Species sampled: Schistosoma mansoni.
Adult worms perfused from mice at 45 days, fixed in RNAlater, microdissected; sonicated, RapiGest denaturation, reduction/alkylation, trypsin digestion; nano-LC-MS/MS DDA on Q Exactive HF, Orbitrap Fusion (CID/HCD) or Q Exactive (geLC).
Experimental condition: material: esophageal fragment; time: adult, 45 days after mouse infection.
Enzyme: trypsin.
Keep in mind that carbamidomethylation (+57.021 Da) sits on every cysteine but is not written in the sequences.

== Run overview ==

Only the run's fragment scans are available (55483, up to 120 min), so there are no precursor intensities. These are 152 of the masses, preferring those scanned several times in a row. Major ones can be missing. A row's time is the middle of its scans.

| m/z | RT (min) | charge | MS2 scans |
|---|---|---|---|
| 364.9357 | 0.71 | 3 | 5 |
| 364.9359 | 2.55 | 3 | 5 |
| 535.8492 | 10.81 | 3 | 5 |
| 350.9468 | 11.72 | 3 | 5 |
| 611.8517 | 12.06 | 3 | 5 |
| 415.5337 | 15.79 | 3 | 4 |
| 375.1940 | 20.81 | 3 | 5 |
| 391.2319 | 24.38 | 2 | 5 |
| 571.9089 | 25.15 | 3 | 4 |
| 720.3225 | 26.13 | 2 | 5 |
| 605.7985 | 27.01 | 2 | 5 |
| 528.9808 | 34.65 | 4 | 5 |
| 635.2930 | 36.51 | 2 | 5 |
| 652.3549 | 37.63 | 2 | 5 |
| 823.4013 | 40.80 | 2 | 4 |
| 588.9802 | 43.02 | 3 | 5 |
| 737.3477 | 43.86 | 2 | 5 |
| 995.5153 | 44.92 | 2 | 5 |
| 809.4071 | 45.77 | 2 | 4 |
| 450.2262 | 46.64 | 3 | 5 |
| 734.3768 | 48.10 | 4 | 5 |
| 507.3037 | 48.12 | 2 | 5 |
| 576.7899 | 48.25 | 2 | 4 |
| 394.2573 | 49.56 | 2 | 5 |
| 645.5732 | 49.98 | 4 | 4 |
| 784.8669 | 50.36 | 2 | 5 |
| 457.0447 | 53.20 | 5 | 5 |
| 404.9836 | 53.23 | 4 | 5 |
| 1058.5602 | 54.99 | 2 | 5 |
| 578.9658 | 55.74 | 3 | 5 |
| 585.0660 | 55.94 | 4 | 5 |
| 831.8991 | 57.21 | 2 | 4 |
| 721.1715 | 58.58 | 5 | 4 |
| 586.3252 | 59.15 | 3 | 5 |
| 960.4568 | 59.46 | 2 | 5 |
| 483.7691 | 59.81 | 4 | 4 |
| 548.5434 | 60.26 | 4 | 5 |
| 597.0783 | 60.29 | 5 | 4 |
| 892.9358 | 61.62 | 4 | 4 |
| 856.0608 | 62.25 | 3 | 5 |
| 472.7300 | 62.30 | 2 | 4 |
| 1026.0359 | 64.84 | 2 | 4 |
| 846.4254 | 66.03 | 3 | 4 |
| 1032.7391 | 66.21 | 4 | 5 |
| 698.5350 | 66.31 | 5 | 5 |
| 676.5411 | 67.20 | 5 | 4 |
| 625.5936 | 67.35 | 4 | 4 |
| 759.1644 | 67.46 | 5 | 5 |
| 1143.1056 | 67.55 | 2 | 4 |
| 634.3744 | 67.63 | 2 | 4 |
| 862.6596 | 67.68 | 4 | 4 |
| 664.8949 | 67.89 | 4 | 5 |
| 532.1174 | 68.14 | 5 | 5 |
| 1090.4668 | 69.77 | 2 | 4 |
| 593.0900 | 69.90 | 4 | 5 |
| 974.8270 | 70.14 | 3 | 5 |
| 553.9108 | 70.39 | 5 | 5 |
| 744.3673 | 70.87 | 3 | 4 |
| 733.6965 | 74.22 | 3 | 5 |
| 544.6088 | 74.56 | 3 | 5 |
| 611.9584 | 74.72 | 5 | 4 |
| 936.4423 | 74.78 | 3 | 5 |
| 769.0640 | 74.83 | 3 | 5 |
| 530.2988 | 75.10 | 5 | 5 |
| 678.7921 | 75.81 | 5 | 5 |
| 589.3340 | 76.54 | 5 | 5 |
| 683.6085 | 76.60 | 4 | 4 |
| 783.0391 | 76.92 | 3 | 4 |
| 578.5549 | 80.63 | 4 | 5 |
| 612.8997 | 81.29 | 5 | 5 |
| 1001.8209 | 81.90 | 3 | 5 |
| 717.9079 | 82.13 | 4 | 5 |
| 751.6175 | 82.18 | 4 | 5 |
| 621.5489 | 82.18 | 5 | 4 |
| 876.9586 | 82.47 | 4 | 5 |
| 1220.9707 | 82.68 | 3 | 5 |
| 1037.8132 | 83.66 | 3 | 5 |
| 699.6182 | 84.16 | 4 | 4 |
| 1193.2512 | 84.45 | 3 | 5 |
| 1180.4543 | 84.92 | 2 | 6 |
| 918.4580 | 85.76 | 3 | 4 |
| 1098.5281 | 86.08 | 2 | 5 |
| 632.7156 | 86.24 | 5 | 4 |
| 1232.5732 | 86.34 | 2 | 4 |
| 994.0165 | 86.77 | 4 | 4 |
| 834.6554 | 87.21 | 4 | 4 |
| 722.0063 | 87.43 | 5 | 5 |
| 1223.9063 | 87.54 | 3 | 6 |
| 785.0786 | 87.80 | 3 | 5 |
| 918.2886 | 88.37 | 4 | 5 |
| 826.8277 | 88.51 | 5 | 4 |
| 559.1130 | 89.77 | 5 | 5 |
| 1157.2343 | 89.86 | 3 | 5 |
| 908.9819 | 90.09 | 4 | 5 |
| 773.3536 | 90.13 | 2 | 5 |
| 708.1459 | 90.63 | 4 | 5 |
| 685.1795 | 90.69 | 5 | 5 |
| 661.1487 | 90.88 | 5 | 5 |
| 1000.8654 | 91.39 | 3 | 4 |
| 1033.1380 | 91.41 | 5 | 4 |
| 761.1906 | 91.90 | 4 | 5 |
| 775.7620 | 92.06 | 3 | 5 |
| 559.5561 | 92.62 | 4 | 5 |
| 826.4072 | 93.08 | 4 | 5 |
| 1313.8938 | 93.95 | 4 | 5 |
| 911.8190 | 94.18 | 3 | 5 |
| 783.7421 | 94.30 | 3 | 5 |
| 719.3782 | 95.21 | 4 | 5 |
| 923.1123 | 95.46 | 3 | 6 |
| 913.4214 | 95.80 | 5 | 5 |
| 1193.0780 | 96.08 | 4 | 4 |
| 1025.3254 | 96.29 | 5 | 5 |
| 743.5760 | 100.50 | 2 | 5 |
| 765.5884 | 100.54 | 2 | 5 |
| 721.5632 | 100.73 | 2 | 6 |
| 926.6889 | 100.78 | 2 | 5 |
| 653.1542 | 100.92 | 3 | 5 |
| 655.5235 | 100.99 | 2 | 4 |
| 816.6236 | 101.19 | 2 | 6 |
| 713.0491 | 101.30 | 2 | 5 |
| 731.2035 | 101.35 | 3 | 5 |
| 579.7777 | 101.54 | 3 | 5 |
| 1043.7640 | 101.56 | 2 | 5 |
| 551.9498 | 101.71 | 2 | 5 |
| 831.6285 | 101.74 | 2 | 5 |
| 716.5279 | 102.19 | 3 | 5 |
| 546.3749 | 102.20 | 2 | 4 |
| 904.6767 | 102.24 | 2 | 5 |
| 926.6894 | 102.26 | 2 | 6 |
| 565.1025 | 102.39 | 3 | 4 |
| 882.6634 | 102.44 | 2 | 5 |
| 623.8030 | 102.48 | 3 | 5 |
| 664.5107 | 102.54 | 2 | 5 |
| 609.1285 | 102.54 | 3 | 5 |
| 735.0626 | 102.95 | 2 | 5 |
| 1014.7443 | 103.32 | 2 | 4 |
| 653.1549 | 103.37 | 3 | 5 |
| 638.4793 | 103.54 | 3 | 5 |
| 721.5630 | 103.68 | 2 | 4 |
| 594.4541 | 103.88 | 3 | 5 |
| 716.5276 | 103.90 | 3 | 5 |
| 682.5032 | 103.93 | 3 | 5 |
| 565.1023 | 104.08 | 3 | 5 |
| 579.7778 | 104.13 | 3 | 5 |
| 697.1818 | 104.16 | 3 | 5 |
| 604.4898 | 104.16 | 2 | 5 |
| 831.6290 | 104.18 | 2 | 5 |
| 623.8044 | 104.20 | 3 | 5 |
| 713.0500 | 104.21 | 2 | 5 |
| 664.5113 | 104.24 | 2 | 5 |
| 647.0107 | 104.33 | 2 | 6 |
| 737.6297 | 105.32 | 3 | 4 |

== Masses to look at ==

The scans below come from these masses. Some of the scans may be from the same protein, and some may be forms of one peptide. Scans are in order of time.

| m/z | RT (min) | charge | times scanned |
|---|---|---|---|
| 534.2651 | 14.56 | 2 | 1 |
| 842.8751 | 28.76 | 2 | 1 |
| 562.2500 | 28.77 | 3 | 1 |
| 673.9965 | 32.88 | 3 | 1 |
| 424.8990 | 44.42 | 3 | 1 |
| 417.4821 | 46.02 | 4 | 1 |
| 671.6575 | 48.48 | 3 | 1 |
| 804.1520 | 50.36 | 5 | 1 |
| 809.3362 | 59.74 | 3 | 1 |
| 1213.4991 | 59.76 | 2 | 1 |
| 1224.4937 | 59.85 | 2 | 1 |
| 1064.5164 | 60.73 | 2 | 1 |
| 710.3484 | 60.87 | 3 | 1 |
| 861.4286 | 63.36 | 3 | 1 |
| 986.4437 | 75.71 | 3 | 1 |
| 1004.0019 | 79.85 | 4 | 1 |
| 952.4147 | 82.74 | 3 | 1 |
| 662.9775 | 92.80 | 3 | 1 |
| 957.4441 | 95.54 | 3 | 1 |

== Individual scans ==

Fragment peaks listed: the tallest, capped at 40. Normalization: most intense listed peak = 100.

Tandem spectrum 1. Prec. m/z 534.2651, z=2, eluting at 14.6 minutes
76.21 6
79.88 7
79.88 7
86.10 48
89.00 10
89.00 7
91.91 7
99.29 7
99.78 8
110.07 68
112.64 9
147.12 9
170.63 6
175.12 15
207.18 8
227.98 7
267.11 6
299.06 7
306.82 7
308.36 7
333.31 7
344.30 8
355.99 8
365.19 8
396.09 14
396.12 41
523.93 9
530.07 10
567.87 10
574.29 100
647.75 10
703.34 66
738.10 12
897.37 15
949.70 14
Annotation:
* 175.12 = y1
* 574.29 = y5
* 703.34 = y6
* 365.19 = b3
* 267.11 = HE internal
* 86.10 = L/I immonium
* 110.07 = H immonium
Rank 1: INHEGEVNR - 45%
From: Putative retinoblastoma-binding protein 4 (Rbbp4) (A0A3Q0KVE1), if the peptide is right

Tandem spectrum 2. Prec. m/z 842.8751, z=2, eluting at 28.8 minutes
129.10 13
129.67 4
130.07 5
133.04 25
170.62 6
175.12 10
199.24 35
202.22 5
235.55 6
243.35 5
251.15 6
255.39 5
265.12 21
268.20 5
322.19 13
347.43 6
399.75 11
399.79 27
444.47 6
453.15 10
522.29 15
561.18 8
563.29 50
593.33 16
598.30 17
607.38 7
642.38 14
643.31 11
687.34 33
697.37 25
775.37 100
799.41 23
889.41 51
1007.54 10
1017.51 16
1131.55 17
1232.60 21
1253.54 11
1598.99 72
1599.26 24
Annotation:
* 175.12 = y1
* 563.29 = y4
* 775.37 = y6
* 889.41 = y7
* 1017.51 = y8
* 1131.55 = y9
* 1232.60 = y10
* 453.15 = b3
* 265.12 = a2
* 133.04 = C(cam) immonium
Rank 1: EYCTNKNPDTWTR - 99%
From: Glucose-6-phosphate 1-dehydrogenase (A0A5K4F9P4)

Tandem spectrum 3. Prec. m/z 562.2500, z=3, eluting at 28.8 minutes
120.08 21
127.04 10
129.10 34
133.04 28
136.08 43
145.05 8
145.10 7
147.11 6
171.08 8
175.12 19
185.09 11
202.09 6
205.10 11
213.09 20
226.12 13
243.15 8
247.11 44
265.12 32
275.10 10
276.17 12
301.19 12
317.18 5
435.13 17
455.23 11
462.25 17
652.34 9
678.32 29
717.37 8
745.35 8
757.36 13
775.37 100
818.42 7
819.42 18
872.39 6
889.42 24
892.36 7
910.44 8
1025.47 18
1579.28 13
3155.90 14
The same neutral mass as scan 2, in a different charge state and at about the same time. Recurring here: scan 2's y1, y6 and y7.
Annotation:
* 175.12 = y1
* 276.17 = y2
* 462.25 = y3
* 678.32 = y5
* 775.37 = y6
* 889.42 = y7
* 757.36 = y6-H2O
* 872.39 = y7-NH3
* 275.10 = b2-H2O
* 435.13 = b3-H2O
* 892.36 = b7-H2O
* 265.12 = a2
* 185.09 = PD-CO internal
* 213.09 = PD internal
* 243.15 = NK internal
* 133.04 = C(cam) immonium
* 136.08 = Y immonium
Rank 1: EYCTNKNPDTWTR - 99%
From: Glucose-6-phosphate 1-dehydrogenase (A0A5K4F9P4)

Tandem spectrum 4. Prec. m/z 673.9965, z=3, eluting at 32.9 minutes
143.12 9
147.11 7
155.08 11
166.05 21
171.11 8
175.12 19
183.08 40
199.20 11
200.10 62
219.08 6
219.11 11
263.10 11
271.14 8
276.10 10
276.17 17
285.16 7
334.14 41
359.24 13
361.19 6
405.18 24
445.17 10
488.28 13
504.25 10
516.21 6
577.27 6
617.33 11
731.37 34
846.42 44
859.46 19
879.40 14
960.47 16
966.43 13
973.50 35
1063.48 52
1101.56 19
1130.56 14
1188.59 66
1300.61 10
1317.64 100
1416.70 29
Annotation:
* 175.12 = y1
* 359.24 = y3
* 488.28 = y4
* 617.33 = y5
* 731.37 = y6
* 859.46 = y7
* 973.50 = y8
* 1101.56 = y9
* 1188.59 = y10
* 1317.64 = y11
* 1416.70 = y12
* 200.10 = b2
* 271.14 = b3
* 1300.61 = y11-NH3
* 183.08 = b2-NH3
* 516.21 = b5-NH3
* 143.12 = AV-CO internal
* 171.11 = AV internal
* 219.11 = FA internal
* 263.10 = DF internal
* 334.14 = ADF internal
* 405.18 = ADFA internal
Rank 1: AQADFAVESQNKNEEAIR - 99%
From: Synapse-associated protein, putative (G4M0F8)
Apparently also in the isolation window: AM[+15.9949]GLNPTESDIGK (2+), giving y1 147.11, b2 219.08, b3 276.10, y8 846.42, y9 960.47, y11 1130.56

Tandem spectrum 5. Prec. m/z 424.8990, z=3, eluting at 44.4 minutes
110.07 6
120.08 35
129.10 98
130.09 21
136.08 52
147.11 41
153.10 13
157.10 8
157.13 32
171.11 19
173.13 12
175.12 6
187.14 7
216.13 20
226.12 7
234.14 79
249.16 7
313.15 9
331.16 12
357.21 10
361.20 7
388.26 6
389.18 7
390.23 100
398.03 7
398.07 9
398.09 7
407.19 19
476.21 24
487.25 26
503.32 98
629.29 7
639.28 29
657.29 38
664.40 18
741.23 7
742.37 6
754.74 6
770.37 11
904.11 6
Annotation:
* 147.11 = y1
* 234.14 = y2
* 390.23 = y4
* 503.32 = y5
* 407.19 = b3
* 657.29 = b5
* 770.37 = b6
* 129.10 = y1-H2O
* 130.09 = y1-NH3
* 226.12 = b2-H2O
* 389.18 = b3-H2O
* 639.28 = b5-H2O
* 216.13 = a2
* 629.29 = a5
* 742.37 = a6
* 157.10 = GV internal
* 171.11 = LG internal
* 357.21 = LGVS internal
* 136.08 = Y immonium
Rank 1: KDYYSILGVSK - 99%
From: DNAj homolog subfamily A member, putative (A0A3Q0KJE9)

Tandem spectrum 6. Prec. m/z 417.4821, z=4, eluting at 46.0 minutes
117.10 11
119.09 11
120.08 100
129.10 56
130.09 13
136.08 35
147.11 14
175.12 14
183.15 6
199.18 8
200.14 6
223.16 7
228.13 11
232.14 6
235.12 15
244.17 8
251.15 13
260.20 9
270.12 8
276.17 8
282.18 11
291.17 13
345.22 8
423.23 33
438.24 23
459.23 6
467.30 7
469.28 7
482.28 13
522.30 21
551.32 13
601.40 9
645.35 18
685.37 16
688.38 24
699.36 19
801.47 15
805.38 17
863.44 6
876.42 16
Annotation:
* 147.11 = y1
* 291.17 = y3
* 438.24 = y4
* 551.32 = y5
* 688.38 = y6
* 801.47 = y7
* 228.13 = b2
* 129.10 = y1-H2O
* 130.09 = y1-NH3
* 200.14 = a2
* 120.08 = F immonium
Rank 1: VQFKEPHIHLFGSK - 99%
From: Glucose-6-phosphate 1-dehydrogenase (A0A5K4F9P4)

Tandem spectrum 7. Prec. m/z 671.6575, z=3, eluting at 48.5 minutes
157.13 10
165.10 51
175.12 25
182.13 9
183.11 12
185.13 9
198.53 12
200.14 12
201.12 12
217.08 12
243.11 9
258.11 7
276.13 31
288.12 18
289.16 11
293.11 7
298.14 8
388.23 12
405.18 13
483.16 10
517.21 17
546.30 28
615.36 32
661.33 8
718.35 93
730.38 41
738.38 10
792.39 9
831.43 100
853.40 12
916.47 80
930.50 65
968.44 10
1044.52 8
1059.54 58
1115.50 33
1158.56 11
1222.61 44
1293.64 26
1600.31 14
Annotation:
* 175.12 = y1
* 546.30 = y4
* 661.33 = y5
* 718.35 = y6
* 831.43 = y7
* 930.50 = y8
* 1059.54 = y9
* 1222.61 = y10
* 1293.64 = y11
* 276.13 = b2
* 405.18 = b3
* 217.08 = SE internal
* 258.11 = QE internal
* 288.12 = SEA internal
* 293.11 = YE internal
Rank 1: FQEVSEAYEVLGDENKR - 99%
From: DNAj homolog subfamily A member, putative (A0A3Q0KJE9)

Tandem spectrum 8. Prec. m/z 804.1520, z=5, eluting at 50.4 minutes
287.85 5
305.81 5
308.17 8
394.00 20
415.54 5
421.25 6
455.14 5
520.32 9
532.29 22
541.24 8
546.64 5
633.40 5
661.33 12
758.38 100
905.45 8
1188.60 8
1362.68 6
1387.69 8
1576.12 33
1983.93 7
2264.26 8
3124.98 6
Annotation:
* 532.29 = y4
* 661.33 = y5
* 758.38 = y6
* 905.45 = y7
* 520.32 = b5
* 633.40 = b6
* 308.17 = GLH internal
* 421.25 = IGLH internal
* 541.24 = PEWQ internal
Rank 1: VIGLHISNDTDDQCHEEDKTDETENDTFPEWQAK - 60%
From: m7GpppX diphosphatase (A0A3Q0KRY6), if the peptide is right

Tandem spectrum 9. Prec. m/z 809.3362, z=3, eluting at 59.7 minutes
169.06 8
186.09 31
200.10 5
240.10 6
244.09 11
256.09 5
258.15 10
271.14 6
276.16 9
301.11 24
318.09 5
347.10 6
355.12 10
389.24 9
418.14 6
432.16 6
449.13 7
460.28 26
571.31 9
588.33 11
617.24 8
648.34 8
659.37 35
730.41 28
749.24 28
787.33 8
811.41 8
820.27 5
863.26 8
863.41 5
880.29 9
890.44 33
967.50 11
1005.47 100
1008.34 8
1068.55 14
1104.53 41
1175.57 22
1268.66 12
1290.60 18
Annotation:
* 276.16 = y2
* 389.24 = y3
* 460.28 = y4
* 588.33 = y5
* 659.37 = y6
* 730.41 = y7
* 890.44 = y8
* 1005.47 = y9
* 1104.53 = y10
* 1175.57 = y11
* 1290.60 = y12
* 186.09 = b2
* 301.11 = b3
* 432.16 = b4
* 749.24 = b7
* 880.29 = b8
* 1008.34 = b9
* 258.15 = y2-H2O
* 571.31 = y5-NH3
* 169.06 = b2-NH3
* 863.26 = b8-NH3
* 200.10 = AQ internal
* 244.09 = QD internal
* 271.14 = AAQ internal
* 318.09 = SDD internal
* 347.10 = DCA internal
* 449.13 = DMSD internal
Rank 1: NADMSDDMQQDAVDCAAQALEK - 99%
From: Dynein light chain (G4VB75)
Apparently also in the isolation window: MDNGLIGSHAYSLTGVYPVNYR (3+), giving b4 418.14, y5 648.34, y6 811.41, y8 967.50, y9 1068.55, y11 1268.66

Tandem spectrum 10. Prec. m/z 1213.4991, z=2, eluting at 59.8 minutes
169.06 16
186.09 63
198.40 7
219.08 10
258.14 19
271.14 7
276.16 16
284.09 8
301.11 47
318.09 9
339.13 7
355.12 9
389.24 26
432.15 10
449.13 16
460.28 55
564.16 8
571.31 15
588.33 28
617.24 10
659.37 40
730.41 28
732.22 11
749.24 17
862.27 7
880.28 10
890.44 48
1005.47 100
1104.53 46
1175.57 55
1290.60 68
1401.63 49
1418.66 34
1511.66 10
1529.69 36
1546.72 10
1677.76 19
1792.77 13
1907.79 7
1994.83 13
The same neutral mass as scan 9, at another charge and at about the same time. Recurring here: scan 9's y5, y6, y7, y8, y9, y10, y11 and y12.
Annotation:
* 276.16 = y2
* 389.24 = y3
* 460.28 = y4
* 588.33 = y5
* 659.37 = y6
* 730.41 = y7
* 890.44 = y8
* 1005.47 = y9
* 1104.53 = y10
* 1175.57 = y11
* 1290.60 = y12
* 1418.66 = y13
* 1546.72 = y14
* 1677.76 = y15
* 1994.83 = y18
* 186.09 = b2
* 301.11 = b3
* 432.15 = b4
* 749.24 = b7
* 880.28 = b8
* 258.14 = y2-H2O
* 571.31 = y5-NH3
* 1401.63 = y13-NH3
* 1529.69 = y14-NH3
* 169.06 = b2-NH3
* 284.09 = b3-NH3
* 732.22 = b7-NH3
* 862.27 = b8-H2O
* 219.08 = MS internal
* 271.14 = AAQ internal
* 318.09 = SDD internal
* 449.13 = DMSD internal
Rank 1: NADMSDDMQQDAVDCAAQALEK - 99%
From: Dynein light chain (G4VB75)

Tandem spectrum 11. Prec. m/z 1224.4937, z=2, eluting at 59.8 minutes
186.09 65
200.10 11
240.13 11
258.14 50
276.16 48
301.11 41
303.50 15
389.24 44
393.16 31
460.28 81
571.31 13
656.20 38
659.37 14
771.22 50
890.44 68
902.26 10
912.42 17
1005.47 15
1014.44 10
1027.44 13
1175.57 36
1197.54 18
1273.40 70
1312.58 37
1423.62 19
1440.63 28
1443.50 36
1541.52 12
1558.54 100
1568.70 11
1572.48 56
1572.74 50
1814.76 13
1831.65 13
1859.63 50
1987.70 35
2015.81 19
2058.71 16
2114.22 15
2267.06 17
Compared with scan 9, this peptide measures about 21.99 Da heavier. Shared peaks include that scan's b3, y2, y3, y4, y6, y8, y9 and y11. Shifted by that mass: that scan's y12 to 1312.58.
Annotation:
* 276.16 = y2
* 389.24 = y3
* 460.28 = y4
* 659.37 = y6
* 890.44 = y8
* 1005.47 = y9
* 1175.57 = y11
* 1312.58 = y12
* 1440.63 = y13
* 1568.70 = y14
* 1814.76 = y16
* 186.09 = b2
* 301.11 = b3
* 1273.40 = b11
* 1443.50 = b13
* 1558.54 = b14
* 258.14 = y2-H2O
* 571.31 = y5-NH3
* 1423.62 = y13-NH3
* 1541.52 = b14-NH3
* 200.10 = AQ internal
Rank 1: NADMSDDMQQDAVDCAAQALEK and a sodium ion in place of a proton (+21.982 Da), position not fixed by the fragments - 90%
From: Dynein light chain (G4VB75)

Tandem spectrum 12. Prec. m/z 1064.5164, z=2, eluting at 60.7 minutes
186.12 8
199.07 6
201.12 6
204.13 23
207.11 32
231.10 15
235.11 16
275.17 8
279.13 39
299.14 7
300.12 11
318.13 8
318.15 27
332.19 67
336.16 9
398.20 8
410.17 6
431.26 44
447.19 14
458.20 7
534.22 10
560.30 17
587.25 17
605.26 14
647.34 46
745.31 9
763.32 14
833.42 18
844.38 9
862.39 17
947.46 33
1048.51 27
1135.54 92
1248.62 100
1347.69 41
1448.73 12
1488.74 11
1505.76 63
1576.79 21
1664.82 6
Annotation:
* 204.13 = y2
* 275.17 = y3
* 332.19 = y4
* 431.26 = y5
* 560.30 = y6
* 647.34 = y7
* 833.42 = y8
* 947.46 = y9
* 1048.51 = y10
* 1135.54 = y11
* 1248.62 = y12
* 1347.69 = y13
* 1448.73 = y14
* 1505.76 = y15
* 1576.79 = y16
* 235.11 = b2
* 336.16 = b3
* 186.12 = y2-H2O
* 1488.74 = y15-NH3
* 318.15 = b3-H2O
* 447.19 = b4-H2O
* 534.22 = b5-H2O
* 605.26 = b6-H2O
* 763.32 = b8-H2O
* 862.39 = b9-H2O
* 207.11 = a2
* 201.12 = TV internal
* 231.10 = TE internal
* 300.12 = TES-H2O internal
* 318.13 = TES internal
Rank 1: SFTESAGTVLSTNWSEVGAGK - 99%
From: Putative chaperone binding protein (A0A3Q0KC80)

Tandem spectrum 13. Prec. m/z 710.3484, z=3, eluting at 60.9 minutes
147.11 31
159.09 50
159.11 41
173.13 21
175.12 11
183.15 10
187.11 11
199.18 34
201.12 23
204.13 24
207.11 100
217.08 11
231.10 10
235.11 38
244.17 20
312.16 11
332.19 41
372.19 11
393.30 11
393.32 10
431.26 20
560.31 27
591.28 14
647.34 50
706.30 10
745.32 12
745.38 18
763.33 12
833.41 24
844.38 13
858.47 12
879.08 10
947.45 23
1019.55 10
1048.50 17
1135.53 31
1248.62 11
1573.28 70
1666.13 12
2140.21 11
Annotation:
* 147.11 = y1
* 204.13 = y2
* 332.19 = y4
* 431.26 = y5
* 560.31 = y6
* 647.34 = y7
* 833.41 = y8
* 947.45 = y9
* 1048.50 = y10
* 1135.53 = y11
* 1248.62 = y12
* 235.11 = b2
* 187.11 = y2-NH3
* 763.33 = b8-H2O
* 207.11 = a2
* 173.13 = TV-CO internal
* 201.12 = TV internal
* 217.08 = ES internal
* 231.10 = TE internal
* 159.09 = W immonium
Rank 1: SFTESAGTVLSTNWSEVGAGK with an M+1 precursor - 99%
From: Putative chaperone binding protein (A0A3Q0KC80)

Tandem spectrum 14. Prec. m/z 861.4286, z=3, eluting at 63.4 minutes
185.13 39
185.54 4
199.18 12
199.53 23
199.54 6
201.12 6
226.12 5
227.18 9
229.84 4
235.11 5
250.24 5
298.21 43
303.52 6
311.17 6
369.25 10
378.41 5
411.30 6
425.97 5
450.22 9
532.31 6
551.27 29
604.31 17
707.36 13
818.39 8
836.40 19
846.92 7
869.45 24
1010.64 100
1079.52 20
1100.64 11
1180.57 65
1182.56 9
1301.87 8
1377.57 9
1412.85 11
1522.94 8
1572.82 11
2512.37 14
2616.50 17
Annotation:
* 450.22 = y4
* 551.27 = y5
* 707.36 = y7
* 836.40 = y8
* 1079.52 = y11
* 1180.57 = y12
* 185.13 = b2
* 298.21 = b3
* 411.30 = b4
* 818.39 = y8-H2O
* 199.18 = LL-CO internal
* 201.12 = VT internal
* 227.18 = LL internal
* 235.11 = AY internal
Rank 1: ALLLAYAETENNVTGSVEGVTSTDK - 90%
From: DNAj homolog subfamily A member, putative (A0A3Q0KJE9)

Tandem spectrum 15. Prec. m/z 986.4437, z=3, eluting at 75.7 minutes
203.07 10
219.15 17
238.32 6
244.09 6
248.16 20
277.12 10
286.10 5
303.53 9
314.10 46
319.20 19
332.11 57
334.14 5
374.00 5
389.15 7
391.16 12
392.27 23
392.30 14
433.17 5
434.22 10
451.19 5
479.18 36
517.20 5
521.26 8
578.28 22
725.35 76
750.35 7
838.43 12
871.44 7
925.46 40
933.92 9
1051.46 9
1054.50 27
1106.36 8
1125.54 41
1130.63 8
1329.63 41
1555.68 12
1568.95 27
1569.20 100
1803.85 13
Annotation:
* 248.16 = y2
* 319.20 = y3
* 434.22 = y4
* 521.26 = y5
* 578.28 = y6
* 725.35 = y7
* 838.43 = y8
* 925.46 = y9
* 1054.50 = y10
* 1125.54 = y11
* 1329.63 = y13
* 1803.85 = y18
* 203.07 = b2
* 332.11 = b3
* 479.18 = b4
* 1051.46 = y20-NH3²⁺
* 314.10 = b3-H2O
* 244.09 = NE internal
* 277.12 = EF internal
* 391.16 = FNE internal
* 517.20 = NEWS internal
Rank 1: DSEFVFNEWSSGDKGFAESIFGSDATK - 99%
From: DNAj homolog subfamily A member, putative (A0A3Q0KJE9)

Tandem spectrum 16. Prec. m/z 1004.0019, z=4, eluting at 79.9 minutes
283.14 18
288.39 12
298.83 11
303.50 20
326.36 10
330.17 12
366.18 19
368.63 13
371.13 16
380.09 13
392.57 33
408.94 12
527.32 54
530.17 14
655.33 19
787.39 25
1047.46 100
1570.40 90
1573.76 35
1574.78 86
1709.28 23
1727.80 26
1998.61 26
Annotation:
* 527.32 = y5
* 1573.76 = y15
* 787.39 = y15²⁺
* 330.17 = b3
Rank 1: SIEPLTIDDIVIGQYVADPNATNPPASLSYTDDPSVPK - 60%
From: Glucose-6-phosphate 1-dehydrogenase (A0A5K4F9P4), if the peptide is right

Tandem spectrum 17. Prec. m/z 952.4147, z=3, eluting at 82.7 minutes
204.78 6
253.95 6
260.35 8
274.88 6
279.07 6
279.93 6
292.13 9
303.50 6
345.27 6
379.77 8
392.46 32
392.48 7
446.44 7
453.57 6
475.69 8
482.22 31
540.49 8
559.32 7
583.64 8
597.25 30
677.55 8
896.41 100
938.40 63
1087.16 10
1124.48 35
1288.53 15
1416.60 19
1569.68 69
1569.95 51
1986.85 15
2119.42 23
Annotation:
* 482.22 = y3
* 597.25 = y4
* 896.41 = y6
* 938.40 = b8
* 1124.48 = b9
* 292.13 = YQ internal
Rank 1: [+42.0106]-SAFGDRFDWYQSEDNVWIDCFR - 60%
From: Putative chaperone binding protein (A0A3Q0KC80), if the peptide is right

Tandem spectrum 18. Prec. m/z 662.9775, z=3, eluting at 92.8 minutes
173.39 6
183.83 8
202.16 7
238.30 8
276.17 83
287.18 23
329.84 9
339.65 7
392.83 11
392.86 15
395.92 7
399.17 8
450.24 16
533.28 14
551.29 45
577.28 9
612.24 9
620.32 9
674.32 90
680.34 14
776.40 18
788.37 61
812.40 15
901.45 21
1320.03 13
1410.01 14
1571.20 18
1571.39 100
Annotation: none made
Rank 1: unidentified

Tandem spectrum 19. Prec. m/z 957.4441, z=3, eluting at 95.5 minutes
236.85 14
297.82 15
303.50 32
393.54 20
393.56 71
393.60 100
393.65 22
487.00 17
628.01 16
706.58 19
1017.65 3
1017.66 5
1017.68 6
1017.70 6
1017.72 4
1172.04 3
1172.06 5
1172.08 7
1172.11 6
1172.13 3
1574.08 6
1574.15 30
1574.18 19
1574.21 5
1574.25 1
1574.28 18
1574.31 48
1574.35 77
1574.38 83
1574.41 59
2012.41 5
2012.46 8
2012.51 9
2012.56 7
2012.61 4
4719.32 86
Annotation: none made
Rank 1: no peptide assigned

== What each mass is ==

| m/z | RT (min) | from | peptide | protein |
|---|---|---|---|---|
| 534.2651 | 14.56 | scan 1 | INHEGEVNR (only a guess) | Putative retinoblastoma-binding protein 4 (Rbbp4) (A0A3Q0KVE1), if the peptide is right |
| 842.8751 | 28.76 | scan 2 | EYCTNKNPDTWTR | Glucose-6-phosphate 1-dehydrogenase (A0A5K4F9P4) |
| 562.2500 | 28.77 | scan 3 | EYCTNKNPDTWTR | Glucose-6-phosphate 1-dehydrogenase (A0A5K4F9P4) |
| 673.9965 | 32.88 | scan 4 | AQADFAVESQNKNEEAIR | Synapse-associated protein, putative (G4M0F8) |
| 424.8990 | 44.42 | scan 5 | KDYYSILGVSK | DNAj homolog subfamily A member, putative (A0A3Q0KJE9) |
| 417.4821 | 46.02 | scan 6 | VQFKEPHIHLFGSK | Glucose-6-phosphate 1-dehydrogenase (A0A5K4F9P4) |
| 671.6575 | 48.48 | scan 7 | FQEVSEAYEVLGDENKR | DNAj homolog subfamily A member, putative (A0A3Q0KJE9) |
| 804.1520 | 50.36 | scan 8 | VIGLHISNDTDDQCHEEDKTDETENDTFPEWQAK (uncertain) | m7GpppX diphosphatase (A0A3Q0KRY6), if the peptide is right |
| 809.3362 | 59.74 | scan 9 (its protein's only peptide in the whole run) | NADMSDDMQQDAVDCAAQALEK | Dynein light chain (G4VB75) (rests on one peptide) |
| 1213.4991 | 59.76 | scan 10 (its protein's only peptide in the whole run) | NADMSDDMQQDAVDCAAQALEK | Dynein light chain (G4VB75) (rests on one peptide) |
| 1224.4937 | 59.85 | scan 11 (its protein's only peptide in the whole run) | NADMSDDMQQDAVDCAAQALEK + a sodium ion in place of a proton (+21.982 Da) (site open) | Dynein light chain (G4VB75) (rests on one peptide) |
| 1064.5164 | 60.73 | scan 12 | SFTESAGTVLSTNWSEVGAGK | Putative chaperone binding protein (A0A3Q0KC80) |
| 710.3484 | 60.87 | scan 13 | SFTESAGTVLSTNWSEVGAGK with an M+1 precursor | Putative chaperone binding protein (A0A3Q0KC80) |
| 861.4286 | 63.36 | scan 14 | ALLLAYAETENNVTGSVEGVTSTDK | DNAj homolog subfamily A member, putative (A0A3Q0KJE9) |
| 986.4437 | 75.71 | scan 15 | DSEFVFNEWSSGDKGFAESIFGSDATK | DNAj homolog subfamily A member, putative (A0A3Q0KJE9) |
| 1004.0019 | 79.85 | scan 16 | SIEPLTIDDIVIGQYVADPNATNPPASLSYTDDPSVPK (uncertain) | Glucose-6-phosphate 1-dehydrogenase (A0A5K4F9P4), if the peptide is right |
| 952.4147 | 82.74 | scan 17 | [+42.0106]-SAFGDRFDWYQSEDNVWIDCFR (uncertain) | Putative chaperone binding protein (A0A3Q0KC80), if the peptide is right |
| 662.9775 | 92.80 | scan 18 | unlabelled | - |
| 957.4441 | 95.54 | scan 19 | unlabelled | - |

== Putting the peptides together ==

- Scans 2, 3 and 6: 2 peptides of Glucose-6-phosphate 1-dehydrogenase (A0A5K4F9P4). These scans cover residues 151-163 and 369-382 of its 513 residues. Scan 16 may belong here too.
- Scans 5, 7, 14 and 15: 4 peptides of DNAj homolog subfamily A member, putative (A0A3Q0KJE9). These scans cover residues 35-45, 78-94, 135-161 and 379-403 of its 453 residues.